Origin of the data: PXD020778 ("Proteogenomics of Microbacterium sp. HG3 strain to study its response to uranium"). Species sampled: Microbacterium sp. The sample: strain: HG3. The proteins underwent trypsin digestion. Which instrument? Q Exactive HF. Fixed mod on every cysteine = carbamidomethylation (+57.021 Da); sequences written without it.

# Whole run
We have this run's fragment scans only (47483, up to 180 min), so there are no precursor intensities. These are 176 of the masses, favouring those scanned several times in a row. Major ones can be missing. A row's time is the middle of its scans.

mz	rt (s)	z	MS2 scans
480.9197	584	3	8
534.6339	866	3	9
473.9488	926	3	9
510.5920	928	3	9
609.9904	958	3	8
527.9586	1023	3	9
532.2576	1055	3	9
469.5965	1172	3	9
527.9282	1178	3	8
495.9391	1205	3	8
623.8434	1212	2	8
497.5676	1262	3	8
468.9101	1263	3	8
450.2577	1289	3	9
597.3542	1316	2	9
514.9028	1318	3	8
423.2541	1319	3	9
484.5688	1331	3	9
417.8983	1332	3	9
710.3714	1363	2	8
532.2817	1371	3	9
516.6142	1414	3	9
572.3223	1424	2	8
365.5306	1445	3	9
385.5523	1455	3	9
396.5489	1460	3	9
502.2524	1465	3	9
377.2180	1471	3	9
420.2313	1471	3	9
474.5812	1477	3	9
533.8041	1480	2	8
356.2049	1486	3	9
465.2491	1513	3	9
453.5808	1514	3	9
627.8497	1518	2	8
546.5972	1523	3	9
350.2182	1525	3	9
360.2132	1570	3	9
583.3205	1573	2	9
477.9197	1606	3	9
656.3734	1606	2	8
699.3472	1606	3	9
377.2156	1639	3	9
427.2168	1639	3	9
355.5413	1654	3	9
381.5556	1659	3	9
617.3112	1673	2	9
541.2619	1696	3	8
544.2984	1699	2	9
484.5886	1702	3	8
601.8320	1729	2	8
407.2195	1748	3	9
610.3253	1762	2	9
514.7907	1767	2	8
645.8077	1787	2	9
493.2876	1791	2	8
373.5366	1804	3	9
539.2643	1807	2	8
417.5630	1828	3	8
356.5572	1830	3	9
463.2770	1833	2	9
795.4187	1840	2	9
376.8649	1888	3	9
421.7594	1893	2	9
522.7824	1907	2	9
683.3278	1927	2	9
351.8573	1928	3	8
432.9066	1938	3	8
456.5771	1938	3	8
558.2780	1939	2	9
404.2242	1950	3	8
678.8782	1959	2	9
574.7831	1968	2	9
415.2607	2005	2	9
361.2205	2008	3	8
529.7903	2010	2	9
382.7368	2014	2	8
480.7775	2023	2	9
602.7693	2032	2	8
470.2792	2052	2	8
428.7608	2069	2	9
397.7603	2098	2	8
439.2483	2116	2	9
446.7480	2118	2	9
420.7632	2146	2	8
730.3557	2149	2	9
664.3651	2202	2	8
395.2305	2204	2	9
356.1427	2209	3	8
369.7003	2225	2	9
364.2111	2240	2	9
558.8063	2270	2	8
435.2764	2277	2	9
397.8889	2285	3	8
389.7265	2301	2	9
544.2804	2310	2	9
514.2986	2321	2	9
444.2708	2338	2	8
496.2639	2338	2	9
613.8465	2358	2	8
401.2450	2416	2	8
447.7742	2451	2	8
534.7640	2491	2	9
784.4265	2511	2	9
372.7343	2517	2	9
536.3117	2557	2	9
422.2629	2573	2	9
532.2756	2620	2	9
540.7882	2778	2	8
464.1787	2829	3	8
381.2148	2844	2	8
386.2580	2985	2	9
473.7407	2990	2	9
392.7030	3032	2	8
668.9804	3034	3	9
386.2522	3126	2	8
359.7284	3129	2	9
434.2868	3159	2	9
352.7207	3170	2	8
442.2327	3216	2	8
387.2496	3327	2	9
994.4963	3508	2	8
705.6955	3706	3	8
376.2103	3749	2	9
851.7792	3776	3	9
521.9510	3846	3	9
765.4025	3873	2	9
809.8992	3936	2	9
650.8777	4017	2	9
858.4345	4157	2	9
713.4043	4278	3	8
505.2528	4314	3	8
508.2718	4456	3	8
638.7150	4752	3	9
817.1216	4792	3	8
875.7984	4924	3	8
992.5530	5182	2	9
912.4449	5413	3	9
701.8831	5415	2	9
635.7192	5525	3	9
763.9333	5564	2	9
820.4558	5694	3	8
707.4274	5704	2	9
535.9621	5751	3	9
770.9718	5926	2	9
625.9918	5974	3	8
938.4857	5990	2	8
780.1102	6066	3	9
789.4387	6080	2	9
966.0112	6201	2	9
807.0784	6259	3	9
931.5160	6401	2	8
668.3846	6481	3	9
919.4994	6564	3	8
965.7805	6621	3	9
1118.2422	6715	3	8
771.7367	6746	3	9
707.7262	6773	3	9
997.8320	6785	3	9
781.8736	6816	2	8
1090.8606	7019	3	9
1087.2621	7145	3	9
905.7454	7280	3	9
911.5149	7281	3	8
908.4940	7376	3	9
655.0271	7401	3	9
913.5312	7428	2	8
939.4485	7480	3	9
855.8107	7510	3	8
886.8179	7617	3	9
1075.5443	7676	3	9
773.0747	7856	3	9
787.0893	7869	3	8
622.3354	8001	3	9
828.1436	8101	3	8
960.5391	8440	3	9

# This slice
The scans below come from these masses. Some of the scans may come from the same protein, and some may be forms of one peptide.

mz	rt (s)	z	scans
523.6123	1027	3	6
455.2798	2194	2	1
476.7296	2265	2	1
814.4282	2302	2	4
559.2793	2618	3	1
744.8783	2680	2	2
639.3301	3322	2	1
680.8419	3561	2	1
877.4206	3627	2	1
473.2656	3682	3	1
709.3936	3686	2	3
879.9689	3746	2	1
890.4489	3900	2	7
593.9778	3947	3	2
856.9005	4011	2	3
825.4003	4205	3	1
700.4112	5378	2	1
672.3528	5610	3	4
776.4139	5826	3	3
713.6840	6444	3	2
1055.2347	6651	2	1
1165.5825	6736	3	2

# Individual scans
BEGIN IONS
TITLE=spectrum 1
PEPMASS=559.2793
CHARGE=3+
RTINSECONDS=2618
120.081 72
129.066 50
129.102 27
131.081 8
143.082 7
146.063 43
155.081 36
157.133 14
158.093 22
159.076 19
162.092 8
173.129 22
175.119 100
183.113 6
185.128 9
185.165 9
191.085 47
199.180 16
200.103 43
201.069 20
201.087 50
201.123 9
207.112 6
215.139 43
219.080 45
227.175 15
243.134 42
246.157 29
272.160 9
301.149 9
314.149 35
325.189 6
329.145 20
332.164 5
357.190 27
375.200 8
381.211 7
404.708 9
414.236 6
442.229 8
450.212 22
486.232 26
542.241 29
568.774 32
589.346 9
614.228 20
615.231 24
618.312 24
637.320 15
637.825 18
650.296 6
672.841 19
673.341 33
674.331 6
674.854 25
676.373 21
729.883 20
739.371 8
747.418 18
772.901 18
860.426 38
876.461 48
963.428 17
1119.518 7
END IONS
Annotated peaks: 158.09: y1-NH3 | 175.12: y1 | 191.09: a2 | 200.10: AAG internal | 201.07: b2-H2O | 219.08: b2 | 272.16: SIA internal | 314.15: b3-H2O | 329.15: AAGE internal | 332.16: b3 | 450.21: y4 | 637.32: y12++ | 637.83: y12++ isotope | 650.30: y6 | 672.84: y13++ | 772.90: y15++ | 860.43: y8
Likeliest peptide: MSIAAGERPLAEMGSR - 0.99
Protein: Nicotinate phosphoribosyltransferase (MLI01_11820, A0A4Y4B7V3, Microbacterium maritypicum)

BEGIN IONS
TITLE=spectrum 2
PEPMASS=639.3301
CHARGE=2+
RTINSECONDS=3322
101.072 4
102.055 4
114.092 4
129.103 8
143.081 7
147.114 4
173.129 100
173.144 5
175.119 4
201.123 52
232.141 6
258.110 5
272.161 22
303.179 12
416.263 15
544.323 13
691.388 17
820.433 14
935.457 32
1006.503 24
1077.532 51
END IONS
Annotated peaks: 101.07: immonium Q | 102.06: immonium E | 143.08: AA internal | 173.13: a2 | 175.12: y1 | 201.12: b2 | 232.14: y2 | 258.11: AAD internal | 272.16: b3 | 303.18: y3 | 416.26: y4 | 544.32: y5 | 691.39: y6 | 820.43: y7 | 935.46: y8 | 1006.50: y9 | 1077.53: y10
Likeliest peptide: SIAADEFQIAGR - 0.99

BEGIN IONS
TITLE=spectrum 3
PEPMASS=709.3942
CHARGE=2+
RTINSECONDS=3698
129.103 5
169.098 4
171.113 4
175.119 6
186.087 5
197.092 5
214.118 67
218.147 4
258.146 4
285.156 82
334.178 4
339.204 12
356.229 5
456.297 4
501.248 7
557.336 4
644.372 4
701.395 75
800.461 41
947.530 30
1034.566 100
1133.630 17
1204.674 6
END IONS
Annotated peaks: 171.11: AV internal | 175.12: y1 | 186.09: NA internal | 197.09: b2-NH3 | 214.12: b2 | 258.15: AVS internal | 285.16: b3 | 334.18: VSF internal | 456.30: y4 | 557.34: y5 | 644.37: y6 | 701.40: y7 | 800.46: y8 | 947.53: y9 | 1034.57: y10 | 1133.63: y11 | 1204.67: y12
Likeliest peptide: VNAVSFVGSTPIAR - 0.99

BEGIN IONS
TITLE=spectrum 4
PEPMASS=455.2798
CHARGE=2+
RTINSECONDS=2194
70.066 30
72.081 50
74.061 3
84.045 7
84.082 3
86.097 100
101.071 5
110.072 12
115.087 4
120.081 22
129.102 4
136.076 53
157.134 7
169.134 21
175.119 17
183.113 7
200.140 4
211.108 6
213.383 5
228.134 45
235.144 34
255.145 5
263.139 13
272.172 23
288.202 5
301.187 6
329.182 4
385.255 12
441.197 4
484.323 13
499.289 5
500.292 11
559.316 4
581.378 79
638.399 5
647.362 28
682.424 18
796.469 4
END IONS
Annotated peaks: 70.07: immonium P | 72.08: immonium V | 74.06: immonium T | 86.10: immonium L/I | 175.12: y1 | 200.14: a2 | 211.11: b2-NH3 | 228.13: b2 | 255.15: y2-NH3 | 272.17: y2 | 301.19: a3 | 329.18: b3 | 385.26: y3 | 484.32: y4 | 581.38: y5 | 682.42: y6 | 796.47: y7
Likeliest peptide: LNTPVIPR - 0.99

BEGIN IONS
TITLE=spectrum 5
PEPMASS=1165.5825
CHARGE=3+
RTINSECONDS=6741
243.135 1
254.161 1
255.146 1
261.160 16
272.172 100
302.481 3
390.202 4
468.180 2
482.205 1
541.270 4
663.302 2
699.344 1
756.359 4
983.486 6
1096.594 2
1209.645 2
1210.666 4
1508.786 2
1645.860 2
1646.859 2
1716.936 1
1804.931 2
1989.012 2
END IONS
Annotated peaks: 243.14: LE internal | 254.16: y2-H2O | 255.15: y2-NH3 | 261.16: b2 | 272.17: y2 | 390.20: b3 | 541.27: y5 | 663.30: b6 | 699.34: y7 | 756.36: y8 | 983.49: y11 | 1096.59: y12 | 1209.65: y13 | 1508.79: y16 | 1645.86: y17 | 1646.86: y17 isotope | 1716.94: y18
Likeliest peptide: FLETGDTLTDDDLAAISAHDAILLGAVGGTPGDPR - 0.90

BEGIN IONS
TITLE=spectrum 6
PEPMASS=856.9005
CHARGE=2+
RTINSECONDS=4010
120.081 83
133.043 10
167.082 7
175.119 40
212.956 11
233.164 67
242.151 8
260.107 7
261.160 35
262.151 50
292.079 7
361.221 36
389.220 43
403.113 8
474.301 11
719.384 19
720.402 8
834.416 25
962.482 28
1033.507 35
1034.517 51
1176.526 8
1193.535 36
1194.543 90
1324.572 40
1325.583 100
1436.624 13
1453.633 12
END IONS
Annotated peaks: 120.08: immonium F | 133.04: immonium C(cam) | 175.12: y1 | 233.16: a2 | 242.15: LQ internal | 260.11: QM internal | 261.16: b2 | 262.15: y2 | 292.08: MC internal | 361.22: y3 | 389.22: b3 | 474.30: y4 | 719.38: y6 | 834.42: y7 | 962.48: y8 | 1033.51: y9 | 1176.53: y10-NH3 | 1193.54: y10 | 1324.57: y11
Likeliest peptide: FLQMCAQDNMIVSR - 0.99

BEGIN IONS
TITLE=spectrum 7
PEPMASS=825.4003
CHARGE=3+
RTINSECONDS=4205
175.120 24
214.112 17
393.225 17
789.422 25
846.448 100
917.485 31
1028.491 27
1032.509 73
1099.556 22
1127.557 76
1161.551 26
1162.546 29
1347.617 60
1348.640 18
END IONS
Annotated peaks: 175.12: y1 | 393.23: y3 | 789.42: y7 | 846.45: y8 | 917.49: y9 | 1028.49: b10 | 1032.51: y10 | 1127.56: b11 | 1161.55: y11 | 1162.55: y11 isotope | 1347.62: y12
Likeliest peptide: REHGFGSGSLVWEDAGPEAVAFR - 0.90

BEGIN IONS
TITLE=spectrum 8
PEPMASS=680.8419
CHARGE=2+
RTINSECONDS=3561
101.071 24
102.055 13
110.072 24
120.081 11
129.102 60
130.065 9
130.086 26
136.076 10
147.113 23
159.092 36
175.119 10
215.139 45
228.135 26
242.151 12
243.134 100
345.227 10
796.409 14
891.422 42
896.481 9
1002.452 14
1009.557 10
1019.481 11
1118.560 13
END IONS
Annotated peaks: 101.07: immonium Q | 102.06: immonium E | 129.10: y1-H2O | 130.09: y1-NH3 | 147.11: y1 | 159.09: immonium W | 215.14: a2 | 228.14: VQ internal | 243.13: b2 | 891.42: y7 | 1002.45: y8-NH3 | 1019.48: y8 | 1118.56: y9
Likeliest peptide: LEVQSWDNLEK - 0.90
Protein: Solute-binding protein (MLI01_00560, A0A4Y4B0A1, Microbacterium maritypicum)

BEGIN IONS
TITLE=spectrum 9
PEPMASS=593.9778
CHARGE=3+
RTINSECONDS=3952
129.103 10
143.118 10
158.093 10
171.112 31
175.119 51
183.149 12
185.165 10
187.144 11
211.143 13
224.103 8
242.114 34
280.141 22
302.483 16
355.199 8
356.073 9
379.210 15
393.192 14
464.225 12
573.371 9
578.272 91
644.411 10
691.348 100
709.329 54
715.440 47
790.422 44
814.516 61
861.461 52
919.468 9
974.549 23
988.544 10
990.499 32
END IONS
Annotated peaks: 143.12: VA-CO internal | 158.09: y1-NH3 | 171.11: VA internal | 175.12: y1 | 183.15: PL-CO internal | 211.14: PL internal | 224.10: y4-NH3++ | 242.11: GSP internal | 280.14: b3 | 355.20: GSPL internal | 379.21: b4 | 393.19: y3 | 464.23: y4 | 578.27: y5 | 691.35: y6 | 709.33: b8 | 790.42: y7 | 861.46: y8 | 919.47: b10 | 974.55: y9 | 990.50: b11
Likeliest peptide: AAHVADGSPLAVLNASMR - 0.99
Protein: Phenylalanine--tRNA ligase alpha subunit (pheS, A0A4Y4B6A5, Microbacterium maritypicum)

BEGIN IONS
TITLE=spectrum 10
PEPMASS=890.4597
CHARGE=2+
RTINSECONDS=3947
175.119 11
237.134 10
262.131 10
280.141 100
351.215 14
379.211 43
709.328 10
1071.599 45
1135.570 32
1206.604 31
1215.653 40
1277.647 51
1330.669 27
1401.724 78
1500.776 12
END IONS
Same neutral mass as scan 9, in a different charge state and at about the same time. Shared peaks include scan 9's b3, b4, b8 and y1.
Annotated peaks: 175.12: y1 | 237.13: HV internal | 262.13: b3-H2O | 280.14: b3 | 351.22: a4 | 379.21: b4 | 709.33: b8 | 1071.60: y10 | 1215.65: y12 | 1330.67: y13 | 1401.72: y14 | 1500.78: y15
Likeliest peptide: AAHVADGSPLAVLNASMR - 0.90
Protein: Phenylalanine--tRNA ligase alpha subunit (pheS, A0A4Y4B6A5, Microbacterium maritypicum)

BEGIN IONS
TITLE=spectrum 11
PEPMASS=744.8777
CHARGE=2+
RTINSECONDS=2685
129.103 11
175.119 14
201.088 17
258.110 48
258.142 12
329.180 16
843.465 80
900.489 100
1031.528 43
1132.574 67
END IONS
Annotated peaks: 175.12: y1 | 201.09: b2 | 258.11: b3 | 258.14: GVT internal | 843.47: y8 | 900.49: y9 | 1031.53: y10 | 1132.57: y11
Likeliest peptide: AEGVTMGPLASTAQR - 0.99
Protein: Phenylacetic acid degradation bifunctional protein PaaZ (paaZ, A0AAJ6AQF5, Microbacterium maritypicum)

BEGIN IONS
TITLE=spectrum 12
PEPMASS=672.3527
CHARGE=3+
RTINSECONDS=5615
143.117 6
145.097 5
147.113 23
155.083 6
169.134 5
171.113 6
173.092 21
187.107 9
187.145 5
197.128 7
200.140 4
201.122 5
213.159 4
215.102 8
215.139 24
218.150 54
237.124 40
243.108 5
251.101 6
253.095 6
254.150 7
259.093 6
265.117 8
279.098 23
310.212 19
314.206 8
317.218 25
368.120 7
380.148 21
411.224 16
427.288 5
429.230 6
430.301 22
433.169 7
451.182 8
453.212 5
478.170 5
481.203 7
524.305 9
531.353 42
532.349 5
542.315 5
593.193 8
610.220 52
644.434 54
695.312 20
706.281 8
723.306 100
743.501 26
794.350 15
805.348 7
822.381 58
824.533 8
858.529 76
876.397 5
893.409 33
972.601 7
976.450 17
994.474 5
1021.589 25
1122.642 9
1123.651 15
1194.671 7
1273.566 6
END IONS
Annotated peaks: 143.12: VA-CO internal | 145.10: AT-CO internal | 147.11: y1 | 155.08: AT-H2O internal | 171.11: VA internal | 173.09: AT internal | 187.11: DV-CO internal | 187.15: LT-CO internal | 197.13: LT-H2O internal | 200.14: y2-H2O | 201.12: y2-NH3 | 213.16: IV internal | 215.10: DV internal | 215.14: LT internal | 218.15: y2 | 237.12: TY-CO internal | 243.11: b2 | 251.10: YD-CO internal | 253.10: HD internal | 265.12: TY internal | 279.10: YD internal | 314.21: y6-NH3++ | 317.22: y3 | 368.12: HDD internal | 380.15: TYD internal | 430.30: y4 | 451.18: ATYD internal | 478.17: b4-NH3 | 481.20: HDDI internal | 531.35: y5 | 593.19: b5-NH3 | 610.22: b5 | 644.43: y6 | 695.31: a6 | 706.28: b6-NH3 | 723.31: b6 | 743.50: y7 | 805.35: b7-NH3 | 822.38: b7 | 858.53: y8 | 876.40: b8-NH3 | 893.41: b8 | 976.45: b9-H2O | 994.47: b9 | 1021.59: y9 | 1122.64: y10
Likeliest peptide: NQHDDIVATYDVLTLVAK - 0.99
Protein: Phenylacetic acid degradation bifunctional protein PaaZ (paaZ, A0AAJ6AQF5, Microbacterium maritypicum)

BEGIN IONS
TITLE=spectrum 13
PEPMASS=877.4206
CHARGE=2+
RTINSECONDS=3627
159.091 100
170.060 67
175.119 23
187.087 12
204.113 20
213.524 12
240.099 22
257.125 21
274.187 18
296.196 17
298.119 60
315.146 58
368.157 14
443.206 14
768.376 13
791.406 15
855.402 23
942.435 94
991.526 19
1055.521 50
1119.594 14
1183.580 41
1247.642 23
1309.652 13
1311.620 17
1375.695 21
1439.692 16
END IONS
Annotated peaks: 159.09: immonium W | 175.12: y1 | 257.13: QQ internal | 274.19: y2 | 298.12: b2-NH3 | 315.15: b2 | 443.21: b3 | 768.38: y6 | 791.41: y7-CH4SO | 855.40: y7 | 942.44: y8 | 991.53: y9-CH4SO | 1055.52: y9 | 1183.58: y10 | 1247.64: y11-CH4SO | 1375.70: y12-CH4SO | 1439.69: y12
Likeliest peptide: WQQQQLSSFM(ox)AEVR - 0.99

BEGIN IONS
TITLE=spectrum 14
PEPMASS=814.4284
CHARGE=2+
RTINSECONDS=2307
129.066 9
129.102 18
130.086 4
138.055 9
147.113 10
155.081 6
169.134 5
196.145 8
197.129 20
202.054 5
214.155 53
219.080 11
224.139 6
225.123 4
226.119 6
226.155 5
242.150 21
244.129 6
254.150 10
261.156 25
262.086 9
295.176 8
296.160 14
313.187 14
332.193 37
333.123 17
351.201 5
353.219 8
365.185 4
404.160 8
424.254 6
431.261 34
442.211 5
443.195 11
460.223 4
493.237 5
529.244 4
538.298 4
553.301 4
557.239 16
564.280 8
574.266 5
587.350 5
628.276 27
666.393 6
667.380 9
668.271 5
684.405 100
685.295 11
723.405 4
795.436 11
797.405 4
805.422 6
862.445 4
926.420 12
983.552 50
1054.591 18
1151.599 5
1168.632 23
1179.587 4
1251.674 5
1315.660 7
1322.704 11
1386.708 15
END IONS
Annotated peaks: 129.07: AG internal | 129.10: y1-H2O | 130.09: y1-NH3 | 147.11: y1 | 155.08: PG internal | 214.16: a2 | 219.08: AM(ox) internal | 224.14: b2-H2O | 225.12: b2-NH3 | 242.15: b2 | 244.13: y2-NH3 | 254.15: PGV internal | 261.16: y2 | 262.09: M(ox)N internal | 295.18: b3-H2O | 296.16: b3-NH3 | 313.19: b3 | 332.19: y3 | 333.12: AM(ox)N internal | 353.22: PGVV internal | 404.16: AM(ox)NA internal | 424.25: PGVVA internal | 431.26: y4 | 442.21: b4-H2O | 443.20: b4-NH3 | 460.22: b4 | 538.30: PGVVAN internal | 557.24: b5-NH3 | 574.27: b5 | 587.35: y6 | 628.28: b6-NH3 | 667.38: y7-NH3 | 684.41: y7 | 685.30: b7-NH3 | 795.44: y8-H2O | 797.41: b8-H2O | 805.42: precursor-H2O++ | 983.55: y10 | 1054.59: y11 | 1151.60: y12-NH3 | 1168.63: y12 | 1179.59: b12-H2O | 1251.67: y13-CH4SO | 1315.66: y13 | 1322.70: y14-CH4SO | 1386.71: y14
Likeliest peptide: QIAM(ox)NAGLEPGVVANK - 0.99

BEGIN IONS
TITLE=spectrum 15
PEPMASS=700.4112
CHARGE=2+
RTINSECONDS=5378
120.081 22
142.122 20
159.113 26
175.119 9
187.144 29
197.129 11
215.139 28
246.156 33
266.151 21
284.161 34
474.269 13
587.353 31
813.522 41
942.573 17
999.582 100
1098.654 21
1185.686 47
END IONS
Annotated peaks: 175.12: y1 | 187.14: a2 | 197.13: b2-H2O | 215.14: b2 | 246.16: y2 | 284.16: b3-H2O | 474.27: y4 | 587.35: y5 | 813.52: y7 | 942.57: y8 | 999.58: y9 | 1098.65: y10 | 1185.69: y11
Likeliest peptide: LTSVGELLLVEAR - 0.99

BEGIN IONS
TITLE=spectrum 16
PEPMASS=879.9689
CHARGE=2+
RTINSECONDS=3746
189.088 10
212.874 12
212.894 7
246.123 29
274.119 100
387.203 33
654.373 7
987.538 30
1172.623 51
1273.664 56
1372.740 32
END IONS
Annotated peaks: 246.12: a2 | 274.12: b2 | 387.20: b3 | 654.37: y6 | 987.54: y9 | 1172.62: y12 | 1273.66: y13 | 1372.74: y14
Likeliest peptide: SWIVTGGAGYIGSHVVR - 0.90

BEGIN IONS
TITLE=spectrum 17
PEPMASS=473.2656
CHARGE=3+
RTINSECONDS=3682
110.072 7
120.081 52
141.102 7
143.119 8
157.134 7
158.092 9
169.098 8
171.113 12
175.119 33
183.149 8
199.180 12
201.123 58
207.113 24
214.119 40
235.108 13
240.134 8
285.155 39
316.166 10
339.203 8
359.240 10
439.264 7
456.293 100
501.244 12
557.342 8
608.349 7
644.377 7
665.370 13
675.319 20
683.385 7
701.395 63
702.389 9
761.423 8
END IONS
Same neutral mass as scan 3, at another charge and at about the same time. Recurring here: scan 3's b2, b3, y1, y4, y5, y6 and y7.
Annotated peaks: 120.08: immonium F | 143.12: AV-CO internal | 158.09: y1-NH3 | 171.11: AV internal | 175.12: y1 | 207.11: SF-CO internal | 214.12: b2 | 235.11: SF internal | 285.16: b3 | 359.24: y3 | 439.26: y4-NH3 | 456.29: y4 | 557.34: y5 | 644.38: y6 | 683.39: y7-H2O | 701.40: y7
Likeliest peptide: VNAVSFVGSTPIAR - 0.99

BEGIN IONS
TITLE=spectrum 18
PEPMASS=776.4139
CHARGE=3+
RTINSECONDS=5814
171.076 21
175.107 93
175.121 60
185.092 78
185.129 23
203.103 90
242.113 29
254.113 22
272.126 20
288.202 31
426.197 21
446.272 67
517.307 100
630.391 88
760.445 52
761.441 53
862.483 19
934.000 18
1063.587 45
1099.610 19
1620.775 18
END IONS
Annotated peaks: 175.11: a2 | 175.12: y1 | 185.09: b2-H2O | 185.13: AL internal | 203.10: b2 | 272.13: b3-H2O | 288.20: y2 | 446.27: y4 | 517.31: y5 | 630.39: y6 | 761.44: y7 | 862.48: y8
Likeliest peptide: TTSTALLTDRYELTMLAASLR - 0.90
Protein: Nicotinate phosphoribosyltransferase (MLI01_11820, A0A4Y4B7V3, Microbacterium maritypicum)

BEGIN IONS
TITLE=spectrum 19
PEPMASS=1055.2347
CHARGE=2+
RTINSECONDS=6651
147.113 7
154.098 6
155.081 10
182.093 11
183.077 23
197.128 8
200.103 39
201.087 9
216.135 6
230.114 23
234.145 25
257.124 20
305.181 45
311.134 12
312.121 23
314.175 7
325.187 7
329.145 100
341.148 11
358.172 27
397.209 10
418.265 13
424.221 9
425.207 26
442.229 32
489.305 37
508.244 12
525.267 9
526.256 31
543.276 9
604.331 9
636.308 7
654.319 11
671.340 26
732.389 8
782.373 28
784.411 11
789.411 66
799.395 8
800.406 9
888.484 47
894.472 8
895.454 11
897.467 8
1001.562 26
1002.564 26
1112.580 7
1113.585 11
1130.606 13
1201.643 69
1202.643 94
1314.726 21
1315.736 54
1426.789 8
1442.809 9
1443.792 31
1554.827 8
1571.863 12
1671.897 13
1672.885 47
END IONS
Annotated peaks: no ion series assigned
Likeliest peptide: unidentified

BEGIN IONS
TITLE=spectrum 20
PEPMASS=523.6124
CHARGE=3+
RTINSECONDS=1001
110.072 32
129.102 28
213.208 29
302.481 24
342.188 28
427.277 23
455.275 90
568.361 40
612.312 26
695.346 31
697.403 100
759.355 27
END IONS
Annotated peaks: 110.07: immonium H | 129.10: y1-H2O | 342.19: b3 | 427.28: a4 | 455.28: b4 | 568.36: b5 | 612.31: y6 | 695.35: y7-CH4SO | 697.40: b6 | 759.36: y7
Likeliest peptide: RGQLIEIM(ox)AHEAGK - 0.90

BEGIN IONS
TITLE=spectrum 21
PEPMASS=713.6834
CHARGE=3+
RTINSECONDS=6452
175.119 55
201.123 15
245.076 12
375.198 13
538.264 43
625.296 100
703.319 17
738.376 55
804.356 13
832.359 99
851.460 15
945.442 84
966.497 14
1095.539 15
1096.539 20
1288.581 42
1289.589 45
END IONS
Annotated peaks: 175.12: y1 | 201.12: VT internal | 245.08: DE internal | 375.20: y3 | 538.26: y4 | 625.30: y5 | 703.32: b6 | 738.38: y6 | 832.36: b7 | 851.46: y7 | 945.44: b8 | 966.50: y8 | 1095.54: y9 | 1096.54: y9 isotope | 1288.58: b11 | 1289.59: b11 isotope
Likeliest peptide: RAVTCDEIVEDLLSYAER - 0.99

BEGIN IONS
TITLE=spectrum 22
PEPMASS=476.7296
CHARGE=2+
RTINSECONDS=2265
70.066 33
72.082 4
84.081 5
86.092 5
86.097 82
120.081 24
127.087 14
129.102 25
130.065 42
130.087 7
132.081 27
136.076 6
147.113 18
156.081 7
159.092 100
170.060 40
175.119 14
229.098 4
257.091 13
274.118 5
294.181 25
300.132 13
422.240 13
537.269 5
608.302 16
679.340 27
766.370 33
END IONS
Annotated peaks: 84.08: immonium K-NH3 | 120.08: immonium F | 129.10: y1-H2O | 130.09: y1-NH3 | 147.11: y1 | 159.09: immonium W | 274.12: b2 | 294.18: y2 | 422.24: y4 | 537.27: y5 | 608.30: y6 | 679.34: y7 | 766.37: y8
Likeliest peptide: WSAADGAFK - 0.99
Protein: Solute-binding protein (MLI01_00560, A0A4Y4B0A1, Microbacterium maritypicum)

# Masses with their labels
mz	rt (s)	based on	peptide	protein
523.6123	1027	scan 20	RGQLIEIM(ox)AHEAGK	-
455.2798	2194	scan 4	LNTPVIPR	-
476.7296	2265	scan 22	WSAADGAFK	Solute-binding protein (A0A4Y4B0A1)
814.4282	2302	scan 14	QIAM(ox)NAGLEPGVVANK	-
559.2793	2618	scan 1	MSIAAGERPLAEMGSR	Nicotinate phosphoribosyltransferase (A0A4Y4B7V3)
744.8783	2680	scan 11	AEGVTMGPLASTAQR	paaZ
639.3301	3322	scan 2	SIAADEFQIAGR	-
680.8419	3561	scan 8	LEVQSWDNLEK	Solute-binding protein (A0A4Y4B0A1)
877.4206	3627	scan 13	WQQQQLSSFM(ox)AEVR	-
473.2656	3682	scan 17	VNAVSFVGSTPIAR	-
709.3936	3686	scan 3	VNAVSFVGSTPIAR	-
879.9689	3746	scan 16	SWIVTGGAGYIGSHVVR	-
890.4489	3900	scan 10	AAHVADGSPLAVLNASMR	pheS
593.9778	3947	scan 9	AAHVADGSPLAVLNASMR	pheS
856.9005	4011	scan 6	FLQMCAQDNMIVSR	-
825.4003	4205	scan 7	REHGFGSGSLVWEDAGPEAVAFR	-
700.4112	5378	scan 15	LTSVGELLLVEAR	-
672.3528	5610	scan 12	NQHDDIVATYDVLTLVAK	paaZ
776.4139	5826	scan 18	TTSTALLTDRYELTMLAASLR	Nicotinate phosphoribosyltransferase (A0A4Y4B7V3)
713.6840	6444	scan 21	RAVTCDEIVEDLLSYAER	-
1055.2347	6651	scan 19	unlabelled	-
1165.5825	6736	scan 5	FLETGDTLTDDDLAAISAHDAILLGAVGGTPGDPR	-

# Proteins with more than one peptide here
- Scans 1 and 18: 2 peptides of Nicotinate phosphoribosyltransferase (MLI01_11820, A0A4Y4B7V3, Microbacterium maritypicum). These scans cover residues 2-22 and 143-158 of its 441 residues.
- Scans 8 and 22: 2 peptides of Solute-binding protein (MLI01_00560, A0A4Y4B0A1, Microbacterium maritypicum). These scans cover residues 74-84 and 381-389 of its 414 residues.
- Scans 11 and 12: 2 peptides of Phenylacetic acid degradation bifunctional protein PaaZ (paaZ, A0AAJ6AQF5, Microbacterium maritypicum). These scans cover residues 333-347 and 671-688 of its 693 residues.